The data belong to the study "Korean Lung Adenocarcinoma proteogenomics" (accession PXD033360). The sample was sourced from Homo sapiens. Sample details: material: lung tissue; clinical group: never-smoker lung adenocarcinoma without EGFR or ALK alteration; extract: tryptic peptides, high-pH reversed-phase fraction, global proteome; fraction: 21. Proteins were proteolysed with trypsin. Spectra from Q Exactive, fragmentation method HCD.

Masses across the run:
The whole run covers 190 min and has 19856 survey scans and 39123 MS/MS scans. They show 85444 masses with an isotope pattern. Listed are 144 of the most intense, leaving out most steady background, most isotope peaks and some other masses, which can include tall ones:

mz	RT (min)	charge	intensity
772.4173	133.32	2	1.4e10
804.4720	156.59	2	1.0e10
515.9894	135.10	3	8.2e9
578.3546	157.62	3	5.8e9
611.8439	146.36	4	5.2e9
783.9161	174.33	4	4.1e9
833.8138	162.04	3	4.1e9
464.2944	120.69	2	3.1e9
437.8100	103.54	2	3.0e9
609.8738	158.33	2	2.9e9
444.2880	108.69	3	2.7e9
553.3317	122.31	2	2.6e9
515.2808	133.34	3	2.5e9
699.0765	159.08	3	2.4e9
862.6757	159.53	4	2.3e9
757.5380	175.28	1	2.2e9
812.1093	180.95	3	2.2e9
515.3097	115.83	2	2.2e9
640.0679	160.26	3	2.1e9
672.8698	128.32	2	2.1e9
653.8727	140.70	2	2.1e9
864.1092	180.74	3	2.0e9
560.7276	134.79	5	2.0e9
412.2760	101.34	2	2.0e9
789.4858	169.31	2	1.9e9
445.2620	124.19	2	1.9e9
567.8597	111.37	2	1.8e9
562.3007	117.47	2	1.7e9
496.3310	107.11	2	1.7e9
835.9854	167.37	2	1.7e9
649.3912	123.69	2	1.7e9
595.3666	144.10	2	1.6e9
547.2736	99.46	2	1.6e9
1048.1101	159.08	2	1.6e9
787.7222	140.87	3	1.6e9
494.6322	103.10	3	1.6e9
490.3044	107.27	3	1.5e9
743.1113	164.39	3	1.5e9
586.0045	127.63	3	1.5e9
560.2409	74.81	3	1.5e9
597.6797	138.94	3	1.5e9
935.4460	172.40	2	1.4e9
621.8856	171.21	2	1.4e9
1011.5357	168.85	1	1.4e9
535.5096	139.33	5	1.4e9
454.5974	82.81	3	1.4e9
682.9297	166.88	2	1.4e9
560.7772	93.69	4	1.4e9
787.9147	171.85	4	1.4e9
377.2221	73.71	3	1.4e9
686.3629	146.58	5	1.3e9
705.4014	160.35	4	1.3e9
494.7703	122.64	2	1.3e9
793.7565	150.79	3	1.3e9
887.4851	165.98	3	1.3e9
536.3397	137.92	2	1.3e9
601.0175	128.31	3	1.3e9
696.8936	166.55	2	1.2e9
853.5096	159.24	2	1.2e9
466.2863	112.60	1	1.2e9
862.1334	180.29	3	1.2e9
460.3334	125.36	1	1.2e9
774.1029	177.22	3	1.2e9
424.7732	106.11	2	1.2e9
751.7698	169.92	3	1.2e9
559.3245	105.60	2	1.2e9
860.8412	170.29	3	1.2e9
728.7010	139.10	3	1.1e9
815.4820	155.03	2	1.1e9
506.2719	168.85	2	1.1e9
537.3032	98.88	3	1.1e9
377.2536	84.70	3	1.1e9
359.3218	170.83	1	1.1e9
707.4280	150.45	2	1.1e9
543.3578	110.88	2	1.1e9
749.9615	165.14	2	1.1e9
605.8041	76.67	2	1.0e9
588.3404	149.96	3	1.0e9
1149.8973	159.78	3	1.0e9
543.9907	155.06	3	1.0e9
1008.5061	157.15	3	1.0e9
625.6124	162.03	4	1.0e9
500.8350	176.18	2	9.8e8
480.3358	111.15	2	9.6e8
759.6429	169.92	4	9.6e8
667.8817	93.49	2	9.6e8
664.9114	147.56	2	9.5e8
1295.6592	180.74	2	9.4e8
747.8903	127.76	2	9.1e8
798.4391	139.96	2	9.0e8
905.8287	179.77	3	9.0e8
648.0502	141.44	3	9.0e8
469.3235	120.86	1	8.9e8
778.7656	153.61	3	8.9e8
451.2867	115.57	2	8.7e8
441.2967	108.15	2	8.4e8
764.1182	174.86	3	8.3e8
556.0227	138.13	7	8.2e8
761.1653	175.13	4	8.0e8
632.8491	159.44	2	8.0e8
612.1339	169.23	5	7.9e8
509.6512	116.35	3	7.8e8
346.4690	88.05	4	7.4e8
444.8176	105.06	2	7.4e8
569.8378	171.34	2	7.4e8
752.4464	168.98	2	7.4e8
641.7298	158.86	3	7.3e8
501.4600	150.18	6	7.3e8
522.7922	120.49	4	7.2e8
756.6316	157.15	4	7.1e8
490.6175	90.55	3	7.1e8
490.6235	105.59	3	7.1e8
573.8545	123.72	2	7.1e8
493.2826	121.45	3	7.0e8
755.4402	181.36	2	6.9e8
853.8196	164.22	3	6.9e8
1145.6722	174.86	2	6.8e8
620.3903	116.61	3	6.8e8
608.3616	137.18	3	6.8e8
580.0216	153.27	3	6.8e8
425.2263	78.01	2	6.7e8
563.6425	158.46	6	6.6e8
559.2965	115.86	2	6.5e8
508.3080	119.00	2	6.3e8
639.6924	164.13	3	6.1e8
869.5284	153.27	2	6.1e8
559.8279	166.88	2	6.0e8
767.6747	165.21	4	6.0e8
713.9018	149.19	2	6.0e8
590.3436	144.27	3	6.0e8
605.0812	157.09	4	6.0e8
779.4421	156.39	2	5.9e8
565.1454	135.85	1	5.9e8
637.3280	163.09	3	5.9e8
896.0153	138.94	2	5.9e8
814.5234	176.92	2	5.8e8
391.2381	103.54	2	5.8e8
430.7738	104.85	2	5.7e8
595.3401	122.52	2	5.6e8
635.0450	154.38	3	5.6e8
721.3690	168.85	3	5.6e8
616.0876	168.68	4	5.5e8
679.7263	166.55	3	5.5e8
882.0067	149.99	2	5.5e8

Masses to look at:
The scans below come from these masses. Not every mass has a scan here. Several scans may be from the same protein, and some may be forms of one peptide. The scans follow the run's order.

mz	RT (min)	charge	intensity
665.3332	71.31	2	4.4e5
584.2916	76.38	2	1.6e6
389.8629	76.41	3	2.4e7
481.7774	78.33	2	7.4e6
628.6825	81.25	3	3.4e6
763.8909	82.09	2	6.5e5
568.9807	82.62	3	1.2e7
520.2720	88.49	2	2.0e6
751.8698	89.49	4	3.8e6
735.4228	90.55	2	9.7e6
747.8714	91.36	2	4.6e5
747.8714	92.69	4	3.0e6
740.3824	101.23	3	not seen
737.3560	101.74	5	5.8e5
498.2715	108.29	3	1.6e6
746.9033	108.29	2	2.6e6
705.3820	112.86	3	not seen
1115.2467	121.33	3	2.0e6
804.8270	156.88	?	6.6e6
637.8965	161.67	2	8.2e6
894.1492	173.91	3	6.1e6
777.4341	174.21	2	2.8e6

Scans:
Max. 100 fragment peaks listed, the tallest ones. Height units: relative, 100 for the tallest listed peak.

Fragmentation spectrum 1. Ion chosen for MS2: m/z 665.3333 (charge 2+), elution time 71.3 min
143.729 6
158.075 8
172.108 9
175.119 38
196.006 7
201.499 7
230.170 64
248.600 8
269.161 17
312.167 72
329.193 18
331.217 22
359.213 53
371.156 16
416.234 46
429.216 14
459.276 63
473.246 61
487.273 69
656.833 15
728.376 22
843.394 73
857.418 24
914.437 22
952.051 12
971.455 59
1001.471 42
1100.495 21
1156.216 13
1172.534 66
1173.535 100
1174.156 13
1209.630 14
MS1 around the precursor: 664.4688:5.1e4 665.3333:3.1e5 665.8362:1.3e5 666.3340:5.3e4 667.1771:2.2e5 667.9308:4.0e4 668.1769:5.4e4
Interpretation: [+229.1629]-EGAP[+15.9949]GAEGSPGR
ID confidence: 70%
Alternatives: something else (30%)
Protein: Collagen alpha-1(I) chain (COL1A1, P02452), if the peptide is right
Peaks accounted for: [(175.119, "y1 +R"), (329.193, "y3 +PG"), (473.246, "y5 +GS"), (843.394, "y9"), (971.455, "y11 +GA"), (359.213, "b1 +[+229.1629]-E"), (416.234, "b2 +G"), (487.273, "b3 +A"), (728.376, "b6 +P[+15.9949]GA"), (857.418, "b7 +E"), (914.437, "b8 +G"), (1001.471, "b9 +S"), (312.167, "y3-NH3"), (331.217, "a1"), (459.276, "a3"), (371.156, "int(P[+15.9949]GAE)"), (230.170, "tag ion")]

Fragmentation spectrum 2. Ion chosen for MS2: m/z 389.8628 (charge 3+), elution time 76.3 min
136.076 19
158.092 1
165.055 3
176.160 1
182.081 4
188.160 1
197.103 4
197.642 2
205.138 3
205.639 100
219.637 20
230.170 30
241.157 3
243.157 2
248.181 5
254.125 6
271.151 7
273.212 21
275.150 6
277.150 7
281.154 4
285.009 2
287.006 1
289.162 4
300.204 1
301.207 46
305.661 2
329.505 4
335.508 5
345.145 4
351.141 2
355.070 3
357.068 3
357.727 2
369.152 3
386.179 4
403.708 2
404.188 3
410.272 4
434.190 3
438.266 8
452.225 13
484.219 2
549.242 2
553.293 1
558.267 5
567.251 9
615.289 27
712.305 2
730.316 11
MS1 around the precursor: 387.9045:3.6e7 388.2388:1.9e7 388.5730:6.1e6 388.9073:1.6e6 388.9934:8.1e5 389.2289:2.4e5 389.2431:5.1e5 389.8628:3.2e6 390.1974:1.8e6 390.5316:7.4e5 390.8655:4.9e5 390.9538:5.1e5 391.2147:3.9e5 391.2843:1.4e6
Interpretation: [+229.1629]-AHDGGRYY
ID confidence: 99%
Protein: Collagen alpha-1(I) chain (COL1A1, P02452)
Peaks accounted for: [(182.081, "y1 +Y"), (345.145, "y2 +Y"), (558.267, "y4 +GR"), (615.289, "y5 +G"), (730.316, "y6 +D"), (434.190, "y7^2 +H"), (301.207, "b1 +[+229.1629]-A"), (438.266, "b2 +H"), (219.637, "b2^2"), (553.293, "b3 +D"), (277.150, "b3^2"), (305.661, "b4^2 +G"), (484.219, "y3-NH3"), (712.305, "y6-H2O"), (403.708, "b6-NH3^2"), (273.212, "a1"), (410.272, "a2"), (271.151, "int(GGR)"), (386.179, "int(DGGR)"), (136.076, "imm. Y"), (230.170, "tag ion")]

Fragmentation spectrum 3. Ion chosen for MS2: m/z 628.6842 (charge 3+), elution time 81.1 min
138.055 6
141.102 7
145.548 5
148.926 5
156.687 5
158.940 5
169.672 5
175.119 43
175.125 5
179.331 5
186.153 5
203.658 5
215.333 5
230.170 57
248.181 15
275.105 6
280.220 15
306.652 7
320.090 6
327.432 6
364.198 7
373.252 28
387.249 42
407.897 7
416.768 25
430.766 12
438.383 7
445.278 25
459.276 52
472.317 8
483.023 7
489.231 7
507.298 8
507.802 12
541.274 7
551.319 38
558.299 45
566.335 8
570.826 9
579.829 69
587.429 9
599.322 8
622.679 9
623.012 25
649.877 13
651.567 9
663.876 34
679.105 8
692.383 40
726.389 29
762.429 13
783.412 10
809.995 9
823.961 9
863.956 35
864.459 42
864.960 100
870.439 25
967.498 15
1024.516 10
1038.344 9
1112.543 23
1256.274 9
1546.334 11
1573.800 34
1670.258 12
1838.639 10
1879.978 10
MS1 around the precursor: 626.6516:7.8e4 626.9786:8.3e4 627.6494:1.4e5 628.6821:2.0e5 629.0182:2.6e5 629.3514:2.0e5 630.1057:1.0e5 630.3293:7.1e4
Interpretation: [+229.1629]-K[+229.1629]GESGPSGPAGPTGAR
ID confidence: 99%
Protein: Collagen alpha-1(I) chain (COL1A1, P02452)
Peaks accounted for: [(175.119, "y1 +R"), (558.299, "y6"), (726.389, "y8 +PA"), (783.412, "y9 +G"), (870.439, "y10 +S"), (967.498, "y11 +P"), (1024.516, "y12 +G"), (587.429, "b1 +[+229.1629]-K[+229.1629]"), (387.249, "b3^2 +GE"), (430.766, "b4^2 +S"), (459.276, "b5^2 +G"), (507.802, "b6^2 +P"), (551.319, "b7^2 +S"), (579.829, "b8^2 +G"), (663.876, "b10^2 +PA"), (692.383, "b11^2 +G"), (541.274, "y6-NH3"), (570.826, "b8-H2O^2"), (622.679, "precursor-H2O^3"), (623.012, "precursor-NH3^3"), (230.170, "tag ion")]

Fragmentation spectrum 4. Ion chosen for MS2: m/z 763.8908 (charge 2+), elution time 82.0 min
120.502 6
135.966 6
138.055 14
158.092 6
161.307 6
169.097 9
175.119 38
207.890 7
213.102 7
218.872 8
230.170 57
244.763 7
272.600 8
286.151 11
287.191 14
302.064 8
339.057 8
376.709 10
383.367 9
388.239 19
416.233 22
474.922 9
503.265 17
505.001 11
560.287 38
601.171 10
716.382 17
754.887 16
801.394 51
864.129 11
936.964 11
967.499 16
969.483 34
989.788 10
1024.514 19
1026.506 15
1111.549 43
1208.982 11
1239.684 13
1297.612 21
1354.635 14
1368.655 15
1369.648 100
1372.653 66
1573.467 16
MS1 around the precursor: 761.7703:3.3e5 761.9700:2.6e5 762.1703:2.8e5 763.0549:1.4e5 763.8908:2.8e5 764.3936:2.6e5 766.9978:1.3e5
Against scan 3, the neutral mass is about 357.26 Da lighter. Recurring here: scan 3's y1, y11 and y12.
Interpretation: [+229.1629]-GESGPSGPAGPTGAR
ID confidence: 99%
Protein: Collagen alpha-1(I) chain (COL1A1, P02452)
Peaks accounted for: [(175.119, "y1 +R"), (967.499, "y11"), (1024.514, "y12 +G"), (1111.549, "y13 +S"), (287.191, "b1 +[+229.1629]-G"), (416.233, "b2 +E"), (503.265, "b3 +S"), (560.287, "b4 +G"), (801.394, "b7 +PSG"), (969.483, "b9 +PA"), (1026.506, "b10 +G"), (158.092, "y1-NH3"), (286.151, "y3-NH3"), (388.239, "a2"), (754.887, "precursor-H2O^2"), (169.097, "int(PA)"), (230.170, "tag ion")]

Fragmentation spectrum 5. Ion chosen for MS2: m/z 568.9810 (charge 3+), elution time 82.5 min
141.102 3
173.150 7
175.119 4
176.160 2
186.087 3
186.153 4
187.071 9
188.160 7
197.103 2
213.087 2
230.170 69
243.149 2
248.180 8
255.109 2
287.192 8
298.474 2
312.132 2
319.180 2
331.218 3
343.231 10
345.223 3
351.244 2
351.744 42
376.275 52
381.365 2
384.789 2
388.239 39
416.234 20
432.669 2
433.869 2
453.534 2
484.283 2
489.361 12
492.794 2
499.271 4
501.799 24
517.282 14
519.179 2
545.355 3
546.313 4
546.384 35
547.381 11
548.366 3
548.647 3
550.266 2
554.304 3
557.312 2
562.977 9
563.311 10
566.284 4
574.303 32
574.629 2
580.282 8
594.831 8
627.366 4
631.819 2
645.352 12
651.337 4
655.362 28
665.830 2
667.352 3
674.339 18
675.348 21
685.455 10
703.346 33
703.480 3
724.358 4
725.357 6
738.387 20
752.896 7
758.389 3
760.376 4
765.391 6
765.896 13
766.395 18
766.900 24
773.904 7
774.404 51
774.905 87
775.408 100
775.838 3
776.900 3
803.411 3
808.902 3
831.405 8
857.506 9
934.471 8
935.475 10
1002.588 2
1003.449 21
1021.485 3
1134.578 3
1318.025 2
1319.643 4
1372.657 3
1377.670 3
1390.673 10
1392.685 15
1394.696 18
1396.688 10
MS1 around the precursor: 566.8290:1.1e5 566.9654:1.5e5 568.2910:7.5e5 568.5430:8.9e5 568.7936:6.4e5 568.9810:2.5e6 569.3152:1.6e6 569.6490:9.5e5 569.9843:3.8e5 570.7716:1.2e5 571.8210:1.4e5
Interpretation: [+229.1629]-GETGEQGDRGIK[+229.1629]
ID confidence: 99%
Protein: Collagen alpha-1(I) chain (COL1A1, P02452)
Peaks accounted for: [(376.275, "y1 +K[+229.1629]"), (489.361, "y2 +I"), (546.384, "y3 +G"), (351.744, "y4^2 +R"), (1002.588, "y7 +QGD"), (501.799, "y7^2"), (594.831, "y9^2 +GE"), (645.352, "y10^2 +T"), (287.192, "b1 +[+229.1629]-G"), (416.234, "b2 +E"), (517.282, "b3 +T"), (574.303, "b4 +G"), (703.346, "b5 +E"), (831.405, "b6 +Q"), (1003.449, "b8 +GD"), (580.282, "b9^2 +R"), (685.455, "y4-NH3"), (343.231, "y4-NH3^2"), (857.506, "y6-NH3"), (492.794, "y7-H2O^2"), (557.312, "y8-H2O^2"), (499.271, "b3-H2O"), (388.239, "a2"), (675.348, "a5"), (803.411, "a6"), (562.977, "precursor-H2O^3"), (230.170, "tag ion"), (563.311, "precursor-H2O^3 iso1")]

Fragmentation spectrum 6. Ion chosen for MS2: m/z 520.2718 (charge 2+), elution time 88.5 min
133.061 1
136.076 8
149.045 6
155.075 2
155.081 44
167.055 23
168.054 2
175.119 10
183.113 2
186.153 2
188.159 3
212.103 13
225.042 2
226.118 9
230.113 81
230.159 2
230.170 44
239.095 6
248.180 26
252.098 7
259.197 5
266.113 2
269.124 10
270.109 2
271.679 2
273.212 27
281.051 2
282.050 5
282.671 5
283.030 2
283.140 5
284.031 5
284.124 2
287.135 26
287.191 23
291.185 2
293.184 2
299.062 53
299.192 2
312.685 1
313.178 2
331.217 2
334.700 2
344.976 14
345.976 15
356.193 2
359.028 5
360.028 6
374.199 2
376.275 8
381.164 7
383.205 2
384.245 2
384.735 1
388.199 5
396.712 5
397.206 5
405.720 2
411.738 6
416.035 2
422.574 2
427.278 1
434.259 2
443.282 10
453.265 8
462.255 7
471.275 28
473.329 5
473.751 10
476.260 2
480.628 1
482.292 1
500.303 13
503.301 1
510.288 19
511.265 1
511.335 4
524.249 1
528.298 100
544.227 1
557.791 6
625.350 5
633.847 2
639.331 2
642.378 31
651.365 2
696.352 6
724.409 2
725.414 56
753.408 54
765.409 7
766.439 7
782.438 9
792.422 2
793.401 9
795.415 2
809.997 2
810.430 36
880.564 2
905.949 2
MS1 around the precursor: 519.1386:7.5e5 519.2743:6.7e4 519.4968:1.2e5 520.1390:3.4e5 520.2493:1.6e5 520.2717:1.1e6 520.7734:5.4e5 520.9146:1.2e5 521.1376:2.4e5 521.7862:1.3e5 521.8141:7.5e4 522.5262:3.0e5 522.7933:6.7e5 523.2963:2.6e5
Interpretation: [+229.1629]-GPSGPQGPGG
ID confidence: 99%
Protein: Collagen alpha-1(I) chain (COL1A1, P02452)
Peaks accounted for: [(133.061, "y2 +GG"), (230.113, "y3 +P"), (287.135, "y4 +G"), (287.191, "b1 +[+229.1629]-G"), (384.245, "b2 +P"), (471.275, "b3 +S"), (528.298, "b4 +G"), (625.350, "b5 +P"), (753.408, "b6 +Q"), (810.430, "b7 +G"), (212.103, "y3-H2O"), (269.124, "y4-H2O"), (453.265, "b3-H2O"), (510.288, "b4-H2O"), (792.422, "b7-H2O"), (793.401, "b7-NH3"), (259.197, "a1"), (443.282, "a3"), (500.303, "a4"), (725.414, "a6"), (782.438, "a7"), (511.265, "precursor-H2O^2"), (283.140, "int(GPQ)"), (524.249, "int(PSGPQG)"), (230.170, "tag ion")]

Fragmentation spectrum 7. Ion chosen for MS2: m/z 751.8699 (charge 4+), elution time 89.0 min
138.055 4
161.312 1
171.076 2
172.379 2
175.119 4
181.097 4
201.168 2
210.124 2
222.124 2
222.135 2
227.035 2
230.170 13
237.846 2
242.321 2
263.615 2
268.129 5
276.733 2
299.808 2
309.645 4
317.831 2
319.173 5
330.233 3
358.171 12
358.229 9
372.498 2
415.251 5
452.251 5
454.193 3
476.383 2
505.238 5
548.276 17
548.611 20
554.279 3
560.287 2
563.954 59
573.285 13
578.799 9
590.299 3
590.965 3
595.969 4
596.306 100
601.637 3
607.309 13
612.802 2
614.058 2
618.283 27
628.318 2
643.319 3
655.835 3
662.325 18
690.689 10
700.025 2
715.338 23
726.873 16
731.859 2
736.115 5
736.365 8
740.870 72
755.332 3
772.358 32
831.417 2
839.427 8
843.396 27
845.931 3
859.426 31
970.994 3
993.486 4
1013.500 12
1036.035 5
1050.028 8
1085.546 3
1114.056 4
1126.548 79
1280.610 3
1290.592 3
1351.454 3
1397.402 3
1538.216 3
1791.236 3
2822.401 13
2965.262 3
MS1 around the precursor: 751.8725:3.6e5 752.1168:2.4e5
Interpretation: [+229.1629]-QGPSGASGERGPP[+15.9949]GPM[+15.9949]GPP[+15.9949]GLAGPP[+15.9949]GESGR
ID confidence: 30%
Alternatives: [+229.1629]-QGPSGASGERGPP[+15.9949]GP[+15.9949]MGPP[+15.9949]GLAGPP[+15.9949]GESGR (5%); something else (65%)
Localization is not certain.
Protein: Collagen alpha-1(I) chain (COL1A1, P02452), if the peptide is right
Peaks accounted for (first sequence): [(175.119, "y1 +R"), (319.173, "y3 +SG"), (505.238, "y5 +GE"), (618.283, "y6 +P[+15.9949]"), (309.645, "y6^2"), (715.338, "y7 +P"), (358.171, "y7^2"), (772.358, "y8 +G"), (843.396, "y9 +A"), (1013.500, "y11 +GL"), (1126.548, "y12 +P[+15.9949]"), (358.229, "b1 +[+229.1629]-Q"), (415.251, "b2 +G"), (578.799, "b10^2"), (607.309, "b11^2 +G"), (655.835, "b12^2 +P"), (740.870, "b14^2 +P[+15.9949]G"), (755.332, "y8-NH3"), (731.859, "b14-H2O^2"), (330.233, "a1"), (171.076, "int(P[+15.9949]G)"), (268.129, "int(GPP[+15.9949])"), (452.251, "int(PP[+15.9949]GLA)"), (230.170, "tag ion")]

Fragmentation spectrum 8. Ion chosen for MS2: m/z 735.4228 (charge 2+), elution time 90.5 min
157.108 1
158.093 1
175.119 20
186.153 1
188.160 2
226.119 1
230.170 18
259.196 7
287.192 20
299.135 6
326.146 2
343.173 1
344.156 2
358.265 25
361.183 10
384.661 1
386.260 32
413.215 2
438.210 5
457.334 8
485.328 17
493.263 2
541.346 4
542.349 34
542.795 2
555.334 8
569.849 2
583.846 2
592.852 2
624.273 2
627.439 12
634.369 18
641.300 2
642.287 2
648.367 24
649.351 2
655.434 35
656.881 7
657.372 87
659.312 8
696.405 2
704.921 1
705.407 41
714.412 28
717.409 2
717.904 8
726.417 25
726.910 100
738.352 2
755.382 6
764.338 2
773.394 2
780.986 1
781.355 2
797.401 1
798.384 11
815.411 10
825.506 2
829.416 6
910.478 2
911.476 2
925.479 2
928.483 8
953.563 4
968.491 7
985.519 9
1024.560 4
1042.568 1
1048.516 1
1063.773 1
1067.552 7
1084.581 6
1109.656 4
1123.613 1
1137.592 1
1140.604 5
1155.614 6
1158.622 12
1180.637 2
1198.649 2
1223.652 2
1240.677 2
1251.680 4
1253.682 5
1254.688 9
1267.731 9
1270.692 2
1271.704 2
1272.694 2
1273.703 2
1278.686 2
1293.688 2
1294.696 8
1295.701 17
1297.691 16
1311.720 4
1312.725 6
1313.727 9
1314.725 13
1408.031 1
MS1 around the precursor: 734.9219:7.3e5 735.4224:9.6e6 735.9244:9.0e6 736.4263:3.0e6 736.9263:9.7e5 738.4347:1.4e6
Interpretation: [+229.1629]-GVVGLP[+15.9949]GQRGER
ID confidence: 75%
Alternatives: something else (25%)
Protein: Collagen alpha-1(I) chain (COL1A1, P02452), if the peptide is right
Peaks accounted for: [(175.119, "y1 +R"), (361.183, "y3 +GE"), (815.411, "y7"), (985.519, "y9 +GL"), (493.263, "y9^2"), (1084.581, "y10 +V"), (542.795, "y10^2"), (287.192, "b1 +[+229.1629]-G"), (386.260, "b2 +V"), (485.328, "b3 +V"), (542.349, "b4 +G"), (655.434, "b5 +L"), (825.506, "b7 +P[+15.9949]G"), (953.563, "b8 +Q"), (1109.656, "b9 +R"), (555.334, "b9^2"), (583.846, "b10^2 +G"), (648.367, "b11^2 +E"), (157.108, "y1-H2O"), (158.093, "y1-NH3"), (343.173, "y3-H2O"), (344.156, "y3-NH3"), (797.401, "y7-H2O"), (798.384, "y7-NH3"), (910.478, "y8-H2O"), (911.476, "y8-NH3"), (968.491, "y9-NH3"), (1067.552, "y10-NH3"), (259.196, "a1"), (358.265, "a2"), (457.334, "a3"), (627.439, "a5"), (726.417, "precursor-H2O^2"), (726.910, "precursor-NH3^2"), (299.135, "int(P[+15.9949]GQ)"), (641.300, "int(P[+15.9949]GQRGE)"), (230.170, "tag ion")]

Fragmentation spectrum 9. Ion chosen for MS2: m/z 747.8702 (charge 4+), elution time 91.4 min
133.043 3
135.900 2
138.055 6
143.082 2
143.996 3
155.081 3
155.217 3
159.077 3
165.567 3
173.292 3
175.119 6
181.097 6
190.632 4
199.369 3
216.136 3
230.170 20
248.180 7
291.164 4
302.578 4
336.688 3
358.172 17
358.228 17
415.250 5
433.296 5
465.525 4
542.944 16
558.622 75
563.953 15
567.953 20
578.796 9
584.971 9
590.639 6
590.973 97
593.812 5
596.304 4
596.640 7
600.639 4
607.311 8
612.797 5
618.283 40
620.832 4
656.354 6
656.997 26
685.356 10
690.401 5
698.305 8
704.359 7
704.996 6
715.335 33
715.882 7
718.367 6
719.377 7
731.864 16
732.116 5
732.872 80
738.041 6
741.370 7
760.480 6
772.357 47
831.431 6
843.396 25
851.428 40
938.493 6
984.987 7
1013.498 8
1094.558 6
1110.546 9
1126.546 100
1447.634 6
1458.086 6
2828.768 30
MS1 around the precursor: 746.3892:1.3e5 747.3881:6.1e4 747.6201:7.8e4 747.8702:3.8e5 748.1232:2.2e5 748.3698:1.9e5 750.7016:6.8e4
Interpretation: [+229.1629]-QGPSGASGERGPPGPM[+15.9949]GPP[+15.9949]GLAGPP[+15.9949]GESGR
ID confidence: 30%
Alternatives: something else (70%)
Protein: Collagen alpha-1(I) chain (COL1A1, P02452), if the peptide is right
Peaks accounted for: [(175.119, "y1 +R"), (618.283, "y6"), (715.335, "y7 +P"), (358.172, "y7^2"), (772.357, "y8 +G"), (843.396, "y9 +A"), (1013.498, "y11 +GL"), (1126.546, "y12 +P[+15.9949]"), (358.228, "b1 +[+229.1629]-Q"), (415.250, "b2 +G"), (656.354, "b5 +PSG"), (578.796, "b10^2"), (607.311, "b11^2 +G"), (704.359, "b13^2 +PP"), (732.872, "b14^2 +G"), (698.305, "y7-NH3"), (731.864, "precursor-CH4SO^4"), (155.081, "int(GP)"), (159.077, "int(AS)"), (230.170, "tag ion"), (732.116, "precursor-CH4SO^4 iso1")]

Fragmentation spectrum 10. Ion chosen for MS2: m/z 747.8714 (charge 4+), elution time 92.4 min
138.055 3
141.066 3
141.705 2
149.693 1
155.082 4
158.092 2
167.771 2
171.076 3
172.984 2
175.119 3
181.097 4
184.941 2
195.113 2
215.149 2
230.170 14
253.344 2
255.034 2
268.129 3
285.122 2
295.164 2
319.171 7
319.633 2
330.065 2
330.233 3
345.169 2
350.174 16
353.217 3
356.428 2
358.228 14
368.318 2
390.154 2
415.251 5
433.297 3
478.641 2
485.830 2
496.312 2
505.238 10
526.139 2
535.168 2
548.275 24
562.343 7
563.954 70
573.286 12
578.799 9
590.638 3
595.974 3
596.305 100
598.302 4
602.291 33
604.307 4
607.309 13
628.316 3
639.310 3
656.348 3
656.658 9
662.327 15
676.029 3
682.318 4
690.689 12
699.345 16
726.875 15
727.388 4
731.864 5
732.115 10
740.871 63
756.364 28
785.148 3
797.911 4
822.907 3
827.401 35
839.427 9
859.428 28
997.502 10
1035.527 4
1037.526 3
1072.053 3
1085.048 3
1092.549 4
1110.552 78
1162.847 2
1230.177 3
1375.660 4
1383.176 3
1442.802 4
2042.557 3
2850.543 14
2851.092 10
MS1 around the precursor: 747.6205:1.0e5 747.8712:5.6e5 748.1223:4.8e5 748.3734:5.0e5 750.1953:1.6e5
Interpretation: [+229.1629]-QGPSGASGERGPP[+15.9949]GPM[+15.9949]GPP[+15.9949]GLAGPPGESGR
ID confidence: 30%
Alternatives: [+229.1629]-QGPSGASGERGPP[+15.9949]GP[+15.9949]MGPP[+15.9949]GLAGPPGESGR (5%); something else (65%)
Localization is not certain.
Protein: Collagen alpha-1(I) chain (COL1A1, P02452), if the peptide is right
Peaks accounted for (first sequence): [(175.119, "y1 +R"), (319.171, "y3 +SG"), (505.238, "y5 +GE"), (602.291, "y6 +P"), (699.345, "y7 +P"), (350.174, "y7^2"), (756.364, "y8 +G"), (827.401, "y9 +A"), (997.502, "y11 +GL"), (1110.552, "y12 +P[+15.9949]"), (604.307, "y13^2 +P"), (358.228, "b1 +[+229.1629]-Q"), (415.251, "b2 +G"), (656.348, "b5 +PSG"), (727.388, "b6 +A"), (578.799, "b10^2"), (607.309, "b11^2 +G"), (740.871, "b14^2 +PP[+15.9949]G"), (158.092, "y1-NH3"), (682.318, "y7-NH3"), (1092.549, "y12-H2O"), (598.302, "b11-H2O^2"), (731.864, "b14-H2O^2"), (330.233, "a1"), (155.082, "int(GP)"), (171.076, "int(P[+15.9949]G)"), (195.113, "int(PP)"), (268.129, "int(GPP[+15.9949])"), (230.170, "tag ion")]

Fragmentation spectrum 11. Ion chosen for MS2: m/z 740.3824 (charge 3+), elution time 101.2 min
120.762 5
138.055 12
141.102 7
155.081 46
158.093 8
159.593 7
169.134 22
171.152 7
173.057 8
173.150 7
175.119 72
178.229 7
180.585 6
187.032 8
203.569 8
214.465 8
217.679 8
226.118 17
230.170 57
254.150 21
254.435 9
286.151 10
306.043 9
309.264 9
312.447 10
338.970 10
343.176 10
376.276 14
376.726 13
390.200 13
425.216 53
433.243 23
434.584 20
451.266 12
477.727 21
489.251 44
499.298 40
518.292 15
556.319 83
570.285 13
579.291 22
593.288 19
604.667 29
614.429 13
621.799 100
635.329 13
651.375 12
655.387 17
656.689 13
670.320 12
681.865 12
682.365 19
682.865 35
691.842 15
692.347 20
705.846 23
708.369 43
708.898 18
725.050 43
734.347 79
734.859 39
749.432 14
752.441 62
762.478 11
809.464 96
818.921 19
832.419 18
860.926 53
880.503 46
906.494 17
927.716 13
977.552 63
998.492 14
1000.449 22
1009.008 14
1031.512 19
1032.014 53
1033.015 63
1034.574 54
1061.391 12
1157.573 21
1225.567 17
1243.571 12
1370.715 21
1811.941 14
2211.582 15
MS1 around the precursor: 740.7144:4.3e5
Interpretation: [+229.1629]-SGDRGET[+27.9949]GPAGPAGPVGPVGAR
ID confidence: 35%
Alternatives: something else (65%)
Protein: Collagen alpha-1(I) chain (COL1A1, P02452), if the peptide is right
Peaks accounted for: [(175.119, "y1 +R"), (499.298, "y5"), (556.319, "y6 +G"), (655.387, "y7 +V"), (752.441, "y8 +P"), (376.726, "y8^2"), (809.464, "y9 +G"), (880.503, "y10 +A"), (977.552, "y11 +P"), (1034.574, "y12 +G"), (489.251, "b3 +[+229.1629]-SGD"), (593.288, "b10^2"), (621.799, "b11^2 +G"), (670.320, "b12^2 +P"), (705.846, "b13^2 +A"), (734.347, "b14^2 +G"), (832.419, "b16^2 +PV"), (860.926, "b17^2 +G"), (158.093, "y1-NH3"), (286.151, "y3-NH3"), (1370.715, "y16-H2O"), (343.176, "b5-NH3^2"), (1000.449, "b8-NH3"), (1225.567, "b11-NH3"), (155.081, "int(GP)"), (173.057, "int(GD)"), (226.118, "int(GPA)"), (254.150, "int(GPV)"), (230.170, "tag ion")]

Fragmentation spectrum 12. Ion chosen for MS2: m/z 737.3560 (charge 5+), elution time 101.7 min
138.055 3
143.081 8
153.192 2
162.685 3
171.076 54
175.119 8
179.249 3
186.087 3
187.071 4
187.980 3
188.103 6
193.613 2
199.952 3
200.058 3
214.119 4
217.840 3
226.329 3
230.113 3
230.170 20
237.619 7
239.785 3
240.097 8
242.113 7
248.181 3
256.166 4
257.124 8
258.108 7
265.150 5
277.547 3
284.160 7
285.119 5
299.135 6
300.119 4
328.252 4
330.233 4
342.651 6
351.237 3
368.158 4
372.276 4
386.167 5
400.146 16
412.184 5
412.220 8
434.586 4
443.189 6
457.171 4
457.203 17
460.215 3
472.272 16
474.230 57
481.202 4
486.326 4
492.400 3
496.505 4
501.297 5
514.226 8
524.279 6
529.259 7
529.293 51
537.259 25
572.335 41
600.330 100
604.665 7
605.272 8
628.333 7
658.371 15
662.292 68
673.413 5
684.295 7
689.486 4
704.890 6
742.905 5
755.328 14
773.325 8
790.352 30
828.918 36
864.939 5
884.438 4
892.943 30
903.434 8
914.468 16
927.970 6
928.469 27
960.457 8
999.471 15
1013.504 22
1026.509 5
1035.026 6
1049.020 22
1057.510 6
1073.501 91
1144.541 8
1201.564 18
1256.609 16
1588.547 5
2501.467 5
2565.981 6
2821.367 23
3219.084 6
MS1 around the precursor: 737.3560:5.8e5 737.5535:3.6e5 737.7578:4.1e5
Interpretation: [+229.1629]-GANGAP[+15.9949]GNDGAK[+229.1629]GDAGAP[+15.9949]GAP[+15.9949]GSQGAP[+15.9949]GLQGMP[+15.9949]GER
ID confidence: 70%
Alternatives: something else (30%)
Protein: Collagen alpha-1(I) chain (COL1A1, P02452), if the peptide is right
Peaks accounted for: [(175.119, "y1 +R"), (474.230, "y4 +P[+15.9949]GE"), (237.619, "y4^2"), (605.272, "y5 +M"), (662.292, "y6 +G"), (790.352, "y7 +Q"), (903.434, "y8 +L"), (960.457, "y9 +G"), (1073.501, "y10 +P[+15.9949]"), (537.259, "y10^2"), (1144.541, "y11 +A"), (1201.564, "y12 +G"), (472.272, "b3 +[+229.1629]-GAN"), (529.293, "b4 +G"), (600.330, "b5 +A"), (884.438, "b8 +P[+15.9949]GN"), (999.471, "b9 +D"), (828.918, "b14^2"), (892.943, "b16^2 +AG"), (928.469, "b17^2 +A"), (1013.504, "b19^2 +P[+15.9949]G"), (1049.020, "b20^2 +A"), (457.203, "y4-NH3"), (773.325, "y7-NH3"), (330.233, "a2"), (501.297, "a4"), (572.335, "a5"), (143.081, "int(P[+15.9949]G-CO)"), (171.076, "int(P[+15.9949]G)"), (186.087, "int(AN)"), (187.071, "int(DA)"), (240.097, "int(P[+15.9949]GS-H2O)"), (242.113, "int(GAP[+15.9949])"), (257.124, "int(QGA)"), (258.108, "int(P[+15.9949]GS)"), (284.160, "int(P[+15.9949]GL)"), (285.119, "int(P[+15.9949]GN)"), (299.135, "int(GAP[+15.9949]G)"), (300.119, "int(P[+15.9949]GE)"), (386.167, "int(P[+15.9949]GSQ)"), (400.146, "int(P[+15.9949]GND)"), (412.184, "int(P[+15.9949]GAP[+15.9949]G)"), (412.220, "int(P[+15.9949]GLQ)"), (443.189, "int(P[+15.9949]GSQG)"), (457.171, "int(P[+15.9949]GNDG)"), (486.326, "int(GAK[+229.1629])"), (514.226, "int(P[+15.9949]GSQGA)"), (230.170, "tag ion")]

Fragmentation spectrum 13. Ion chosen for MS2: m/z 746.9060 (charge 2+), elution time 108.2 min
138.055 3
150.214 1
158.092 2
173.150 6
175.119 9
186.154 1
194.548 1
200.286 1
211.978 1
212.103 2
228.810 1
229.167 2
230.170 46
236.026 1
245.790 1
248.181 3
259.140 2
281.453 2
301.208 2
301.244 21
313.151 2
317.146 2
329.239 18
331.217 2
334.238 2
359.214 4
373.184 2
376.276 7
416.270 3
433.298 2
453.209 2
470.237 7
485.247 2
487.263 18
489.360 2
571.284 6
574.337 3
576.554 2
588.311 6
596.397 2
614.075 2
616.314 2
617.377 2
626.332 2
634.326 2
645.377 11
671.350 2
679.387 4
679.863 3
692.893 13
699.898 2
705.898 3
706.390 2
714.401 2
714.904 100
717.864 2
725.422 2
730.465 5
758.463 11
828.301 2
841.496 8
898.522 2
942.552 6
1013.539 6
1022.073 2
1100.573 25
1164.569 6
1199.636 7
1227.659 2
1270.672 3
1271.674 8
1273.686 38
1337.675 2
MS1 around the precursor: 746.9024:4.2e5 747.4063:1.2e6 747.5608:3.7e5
Interpretation: [+229.1629]-VSTGALM[+15.9949]TPNTR
ID confidence: 99%
Protein: Matrix-remodeling-associated protein 5 (MXRA5, Q9NR99)
Peaks accounted for: [(175.119, "y1 +R"), (487.263, "y4 +PNT"), (588.311, "y5 +T"), (1164.569, "y11"), (329.239, "b1 +[+229.1629]-V"), (416.270, "b2 +S"), (574.337, "b4 +TG"), (645.377, "b5 +A"), (758.463, "b6 +L"), (158.092, "y1-NH3"), (259.140, "y2-NH3"), (373.184, "y3-NH3"), (470.237, "y4-NH3"), (571.284, "y5-NH3"), (671.350, "y6-CH4SO"), (1013.539, "y10-CH4SO"), (1100.573, "y11-CH4SO"), (841.496, "b7-CH4SO"), (942.552, "b8-CH4SO"), (1199.636, "b10-H2O"), (301.244, "a1"), (730.465, "a6"), (714.904, "precursor-CH4SO^2"), (313.151, "int(TPN)"), (317.146, "int(STGA)"), (230.170, "tag ion")]

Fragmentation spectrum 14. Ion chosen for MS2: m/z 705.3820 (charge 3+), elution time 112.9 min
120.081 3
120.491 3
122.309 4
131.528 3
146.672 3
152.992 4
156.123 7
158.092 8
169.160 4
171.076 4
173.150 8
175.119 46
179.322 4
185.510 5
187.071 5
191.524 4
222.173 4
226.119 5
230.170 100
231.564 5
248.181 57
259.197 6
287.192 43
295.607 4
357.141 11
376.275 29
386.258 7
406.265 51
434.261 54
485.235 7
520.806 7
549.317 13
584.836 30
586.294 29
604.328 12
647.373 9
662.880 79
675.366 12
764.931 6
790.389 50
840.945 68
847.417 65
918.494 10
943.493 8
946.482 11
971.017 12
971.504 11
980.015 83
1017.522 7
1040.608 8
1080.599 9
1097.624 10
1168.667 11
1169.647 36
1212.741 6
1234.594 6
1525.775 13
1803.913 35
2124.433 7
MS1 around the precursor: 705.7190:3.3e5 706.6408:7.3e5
Interpretation: [+229.1629]-GFP[+15.9949]GADGVAGPK[+229.1629]GPAGER
ID confidence: 75%
Alternatives: something else (25%)
Protein: Collagen alpha-1(I) chain (COL1A1, P02452), if the peptide is right
Peaks accounted for: [(175.119, "y1 +R"), (586.294, "y6"), (1040.608, "y8 +PK[+229.1629]"), (520.806, "y8^2"), (1097.624, "y9 +G"), (549.317, "y9^2"), (1168.667, "y10 +A"), (584.836, "y10^2"), (662.880, "y12^2 +GV"), (840.945, "y16^2"), (287.192, "b1 +[+229.1629]-G"), (434.261, "b2 +F"), (604.328, "b4 +P[+15.9949]G"), (675.366, "b5 +A"), (790.389, "b6 +D"), (847.417, "b7 +G"), (946.482, "b8 +V"), (1017.522, "b9 +A"), (764.931, "b12^2 +GPK[+229.1629]"), (158.092, "y1-NH3"), (1080.599, "y9-NH3"), (259.197, "a1"), (406.265, "a2"), (647.373, "a5"), (918.494, "a8"), (171.076, "int(P[+15.9949]G)"), (187.071, "int(AD)"), (226.119, "int(AGP)"), (357.141, "int(P[+15.9949]GAD)"), (120.081, "imm. F"), (230.170, "tag ion")]

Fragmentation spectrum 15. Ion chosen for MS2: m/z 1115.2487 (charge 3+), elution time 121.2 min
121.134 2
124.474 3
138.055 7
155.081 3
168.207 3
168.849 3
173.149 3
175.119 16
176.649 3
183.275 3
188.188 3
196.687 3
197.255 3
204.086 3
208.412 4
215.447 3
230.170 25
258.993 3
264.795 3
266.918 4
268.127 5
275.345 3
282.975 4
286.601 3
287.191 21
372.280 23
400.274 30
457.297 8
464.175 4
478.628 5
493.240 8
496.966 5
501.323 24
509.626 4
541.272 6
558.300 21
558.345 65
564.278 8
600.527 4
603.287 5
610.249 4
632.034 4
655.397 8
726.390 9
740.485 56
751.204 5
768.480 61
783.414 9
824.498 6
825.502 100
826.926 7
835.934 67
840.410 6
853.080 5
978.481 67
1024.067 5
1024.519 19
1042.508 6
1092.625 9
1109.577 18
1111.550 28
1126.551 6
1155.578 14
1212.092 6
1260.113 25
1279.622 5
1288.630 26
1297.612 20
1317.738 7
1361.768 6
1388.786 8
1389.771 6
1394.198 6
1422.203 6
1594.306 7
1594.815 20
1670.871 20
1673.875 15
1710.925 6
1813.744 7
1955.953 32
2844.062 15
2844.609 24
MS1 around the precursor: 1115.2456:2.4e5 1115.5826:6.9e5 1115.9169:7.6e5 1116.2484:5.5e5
Compared with scan 3, this peptide measures about 1459.69 Da heavier. The peaks in common include scan 3's y1, y6, y8 and y9.
Interpretation: [+229.1629]-GLTGPIGPP[+15.9949]GPAGAP[+15.9949]GDK[+229.1629]GESGP[+15.9949]SGPAGPTGAR
ID confidence: 70%
Alternatives: something else (30%)
Protein: Collagen alpha-1(I) chain (COL1A1, P02452), if the peptide is right
Peaks accounted for: [(175.119, "y1 +R"), (558.300, "y6"), (726.390, "y8 +PA"), (783.414, "y9 +G"), (564.278, "y13^2"), (1670.871, "y16 +K[+229.1629]GE"), (835.934, "y16^2"), (1955.953, "y19 +P[+15.9949]GD"), (978.481, "y19^2"), (1042.508, "y21^2 +GA"), (1126.551, "y23^2 +PA"), (1260.113, "y26^2 +PP[+15.9949]G"), (1288.630, "y27^2 +G"), (1422.203, "y30^2 +GPI"), (287.191, "b1 +[+229.1629]-G"), (400.274, "b2 +L"), (501.323, "b3 +T"), (558.345, "b4 +G"), (655.397, "b5 +P"), (768.480, "b6 +I"), (825.502, "b7 +G"), (1092.625, "b10 +PP[+15.9949]G"), (1317.738, "b13 +PAG"), (1388.786, "b14 +A"), (1673.875, "b17 +P[+15.9949]GD"), (541.272, "y6-NH3"), (826.926, "y16-H2O^2"), (1279.622, "y27-H2O^2"), (372.280, "a2"), (740.485, "a6"), (1109.577, "precursor-NH3^3"), (155.081, "int(GP)"), (268.127, "int(GPP[+15.9949])"), (493.240, "int(PP[+15.9949]GPAG)"), (230.170, "tag ion")]

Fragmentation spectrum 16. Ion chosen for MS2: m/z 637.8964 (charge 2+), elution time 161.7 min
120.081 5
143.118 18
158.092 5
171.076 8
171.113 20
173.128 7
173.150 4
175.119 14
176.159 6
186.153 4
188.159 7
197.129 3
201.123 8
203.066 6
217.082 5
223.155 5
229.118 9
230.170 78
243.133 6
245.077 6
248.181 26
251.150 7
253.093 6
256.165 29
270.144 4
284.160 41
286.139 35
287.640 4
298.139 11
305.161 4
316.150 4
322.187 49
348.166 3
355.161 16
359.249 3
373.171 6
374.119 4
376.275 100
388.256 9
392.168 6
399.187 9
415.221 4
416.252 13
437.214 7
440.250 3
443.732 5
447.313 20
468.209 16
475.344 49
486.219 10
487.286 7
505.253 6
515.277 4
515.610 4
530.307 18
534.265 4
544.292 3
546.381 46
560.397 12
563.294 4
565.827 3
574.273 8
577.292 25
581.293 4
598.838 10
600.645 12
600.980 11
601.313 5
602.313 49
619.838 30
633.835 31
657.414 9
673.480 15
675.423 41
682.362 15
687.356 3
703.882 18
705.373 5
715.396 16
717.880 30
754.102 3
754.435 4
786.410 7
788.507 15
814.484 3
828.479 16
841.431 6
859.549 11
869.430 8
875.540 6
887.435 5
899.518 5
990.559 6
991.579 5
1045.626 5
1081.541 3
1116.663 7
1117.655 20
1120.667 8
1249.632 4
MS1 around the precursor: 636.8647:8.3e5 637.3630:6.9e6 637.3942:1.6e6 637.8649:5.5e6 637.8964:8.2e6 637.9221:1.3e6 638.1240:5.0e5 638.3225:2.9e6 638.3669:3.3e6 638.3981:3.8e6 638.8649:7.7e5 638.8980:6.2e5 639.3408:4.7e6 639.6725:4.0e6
Interpretation: [+229.1629]-WADILAK[+229.1629]
ID confidence: 99%
Protein: Matrix-remodeling-associated protein 5 (MXRA5, Q9NR99)
Peaks accounted for: [(376.275, "y1 +K[+229.1629]"), (447.313, "y2 +A"), (560.397, "y3 +L"), (673.480, "y4 +I"), (788.507, "y5 +D"), (859.549, "y6 +A"), (416.252, "b1 +[+229.1629]-W"), (487.286, "b2 +A"), (602.313, "b3 +D"), (715.396, "b4 +I"), (828.479, "b5 +L"), (899.518, "b6 +A"), (359.249, "y1-NH3"), (388.256, "a1"), (230.170, "tag ion")]

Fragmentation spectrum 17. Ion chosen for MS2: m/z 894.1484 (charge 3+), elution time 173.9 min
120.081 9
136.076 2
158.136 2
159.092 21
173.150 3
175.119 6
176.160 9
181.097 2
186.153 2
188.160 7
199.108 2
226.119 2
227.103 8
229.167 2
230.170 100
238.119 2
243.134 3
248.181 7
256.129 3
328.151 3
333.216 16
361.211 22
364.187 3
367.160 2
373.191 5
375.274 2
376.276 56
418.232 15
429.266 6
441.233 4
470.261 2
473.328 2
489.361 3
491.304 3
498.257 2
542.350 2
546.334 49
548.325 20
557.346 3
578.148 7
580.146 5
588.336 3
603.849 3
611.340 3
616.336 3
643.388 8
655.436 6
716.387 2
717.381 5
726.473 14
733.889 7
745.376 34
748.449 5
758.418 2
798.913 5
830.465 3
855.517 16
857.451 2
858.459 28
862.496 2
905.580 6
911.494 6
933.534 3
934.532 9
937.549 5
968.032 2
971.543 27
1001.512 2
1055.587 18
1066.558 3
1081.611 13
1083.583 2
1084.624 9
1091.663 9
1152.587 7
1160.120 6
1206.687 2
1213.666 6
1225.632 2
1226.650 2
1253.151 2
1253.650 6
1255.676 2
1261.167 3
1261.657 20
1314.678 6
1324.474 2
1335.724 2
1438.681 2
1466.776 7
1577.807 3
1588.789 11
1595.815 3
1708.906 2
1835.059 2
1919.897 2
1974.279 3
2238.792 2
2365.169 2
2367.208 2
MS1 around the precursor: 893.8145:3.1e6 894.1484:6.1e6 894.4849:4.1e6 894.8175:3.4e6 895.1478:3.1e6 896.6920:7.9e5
Interpretation: [+229.1629]-MGPTELLIEMEDWK[+229.1629]GDK[+229.1629] with an M+1 precursor
ID confidence: 90%
Protein: Fibrinogen beta chain (FGB, P02675)
Peaks accounted for: [(376.276, "y1 +K[+229.1629]"), (491.304, "y2 +D"), (548.325, "y3 +G"), (905.580, "y4 +K[+229.1629]"), (1091.663, "y5 +W"), (546.334, "y5^2"), (1206.687, "y6 +D"), (603.849, "y6^2"), (1335.724, "y7 +E"), (1466.776, "y8 +M"), (733.889, "y8^2"), (1595.815, "y9 +E"), (1708.906, "y10 +I"), (911.494, "y11^2 +L"), (968.032, "y12^2 +L"), (1160.120, "y16^2"), (361.211, "b1 +[+229.1629]-M"), (418.232, "b2 +G"), (616.336, "b4 +PT"), (745.376, "b5 +E"), (858.459, "b6 +L"), (971.543, "b7 +L"), (1084.624, "b8 +I"), (1213.666, "b9 +E"), (1588.789, "b12 +MED"), (1066.558, "b14^2 +WK[+229.1629]"), (1152.587, "b16^2 +GD"), (1577.807, "y9-H2O"), (333.216, "a1"), (588.336, "a4"), (717.381, "a5"), (830.465, "a6"), (181.097, "int(PT-H2O)"), (199.108, "int(PT)"), (238.119, "int(GPT-H2O)"), (243.134, "int(EL)"), (256.129, "int(GPT)"), (328.151, "int(PTE)"), (441.233, "int(PTEL)"), (159.092, "imm. W"), (230.170, "tag ion")]

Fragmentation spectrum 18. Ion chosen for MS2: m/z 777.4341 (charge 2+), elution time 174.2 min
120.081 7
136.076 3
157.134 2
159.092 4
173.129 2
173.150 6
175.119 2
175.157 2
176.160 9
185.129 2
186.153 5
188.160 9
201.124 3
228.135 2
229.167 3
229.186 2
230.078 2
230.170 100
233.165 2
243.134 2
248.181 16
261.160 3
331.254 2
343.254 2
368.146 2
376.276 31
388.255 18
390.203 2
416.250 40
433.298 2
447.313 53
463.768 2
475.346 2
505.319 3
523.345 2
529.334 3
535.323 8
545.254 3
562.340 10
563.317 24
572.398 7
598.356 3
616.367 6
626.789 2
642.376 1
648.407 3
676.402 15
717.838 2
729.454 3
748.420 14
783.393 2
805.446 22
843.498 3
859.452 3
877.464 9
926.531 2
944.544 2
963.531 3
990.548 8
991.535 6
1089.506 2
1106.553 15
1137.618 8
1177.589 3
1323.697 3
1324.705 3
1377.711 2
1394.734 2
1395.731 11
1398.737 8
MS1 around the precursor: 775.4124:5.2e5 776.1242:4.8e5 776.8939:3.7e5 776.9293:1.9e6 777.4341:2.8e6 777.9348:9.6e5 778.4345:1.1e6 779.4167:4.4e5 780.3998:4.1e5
Interpretation: [+229.1629]-WFLEWDAK[+229.1629] with an M+1 precursor
ID confidence: 99%
Protein: Matrix-remodeling-associated protein 5 (MXRA5, Q9NR99)
Peaks accounted for: [(376.276, "y1 +K[+229.1629]"), (447.313, "y2 +A"), (562.340, "y3 +D"), (748.420, "y4 +W"), (877.464, "y5 +E"), (990.548, "y6 +L"), (1137.618, "y7 +F"), (416.250, "b1 +[+229.1629]-W"), (563.317, "b2 +F"), (676.402, "b3 +L"), (805.446, "b4 +E"), (1106.553, "b6 +WD"), (1177.589, "b7 +A"), (859.452, "y5-H2O"), (388.255, "a1"), (535.323, "a2"), (648.407, "a3"), (233.165, "int(FL-CO)"), (243.134, "int(LE)"), (261.160, "int(FL)"), (390.203, "int(FLE)"), (120.081, "imm. F"), (159.092, "imm. W"), (230.170, "tag ion")]

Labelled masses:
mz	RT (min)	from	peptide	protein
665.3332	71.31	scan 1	[+229.1629]-EGAP[+15.9949]GAEGSPGR (uncertain)	COL1A1, if the peptide is right
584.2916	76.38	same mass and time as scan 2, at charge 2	[+229.1629]-AHDGGRYY	COL1A1
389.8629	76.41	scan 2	[+229.1629]-AHDGGRYY	COL1A1
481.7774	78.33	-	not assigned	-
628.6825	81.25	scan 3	[+229.1629]-K[+229.1629]GESGPSGPAGPTGAR	COL1A1
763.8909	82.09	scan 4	[+229.1629]-GESGPSGPAGPTGAR	COL1A1
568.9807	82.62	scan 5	[+229.1629]-GETGEQGDRGIK[+229.1629]	COL1A1
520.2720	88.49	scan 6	[+229.1629]-GPSGPQGPGG	COL1A1
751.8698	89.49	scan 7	[+229.1629]-QGPSGASGERGPP[+15.9949]GPM[+15.9949]GPP[+15.9949]GLAGPP[+15.9949]GESGR (only a guess)	COL1A1, if the peptide is right
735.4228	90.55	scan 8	[+229.1629]-GVVGLP[+15.9949]GQRGER (uncertain)	COL1A1, if the peptide is right
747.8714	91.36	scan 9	[+229.1629]-QGPSGASGERGPPGPM[+15.9949]GPP[+15.9949]GLAGPP[+15.9949]GESGR (only a guess)	COL1A1, if the peptide is right
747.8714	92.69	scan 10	[+229.1629]-QGPSGASGERGPP[+15.9949]GPM[+15.9949]GPP[+15.9949]GLAGPPGESGR (only a guess)	COL1A1, if the peptide is right
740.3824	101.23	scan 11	[+229.1629]-SGDRGET[+27.9949]GPAGPAGPVGPVGAR (only a guess)	COL1A1, if the peptide is right
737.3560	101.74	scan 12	[+229.1629]-GANGAP[+15.9949]GNDGAK[+229.1629]GDAGAP[+15.9949]GAP[+15.9949]GSQGAP[+15.9949]GLQGMP[+15.9949]GER (uncertain)	COL1A1, if the peptide is right
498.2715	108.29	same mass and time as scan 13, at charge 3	[+229.1629]-VSTGALM[+15.9949]TPNTR	MXRA5
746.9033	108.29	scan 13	[+229.1629]-VSTGALM[+15.9949]TPNTR	MXRA5
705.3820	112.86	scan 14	[+229.1629]-GFP[+15.9949]GADGVAGPK[+229.1629]GPAGER (uncertain)	COL1A1, if the peptide is right
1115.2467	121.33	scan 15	[+229.1629]-GLTGPIGPP[+15.9949]GPAGAP[+15.9949]GDK[+229.1629]GESGP[+15.9949]SGPAGPTGAR (uncertain)	COL1A1, if the peptide is right
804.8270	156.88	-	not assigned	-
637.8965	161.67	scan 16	[+229.1629]-WADILAK[+229.1629]	MXRA5
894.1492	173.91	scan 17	[+229.1629]-MGPTELLIEMEDWK[+229.1629]GDK[+229.1629] with an M+1 precursor	FGB
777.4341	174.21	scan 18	[+229.1629]-WFLEWDAK[+229.1629] with an M+1 precursor	MXRA5

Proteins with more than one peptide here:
- Scans 2, 3, 4, 5 and 6: 5 peptides of Collagen alpha-1(I) chain (COL1A1, P02452). These scans cover residues 416-425, 781-796, 1097-1108 and 1209-1216 of its 1464 residues. Scans 1, 7, 8, 9, 10, 11, 12, 14 and 15 may belong here too.
- Scans 13, 16 and 18: 3 peptides of Matrix-remodeling-associated protein 5 (MXRA5, Q9NR99). These scans cover residues 227-234, 783-789 and 1890-1901 of its 2828 residues.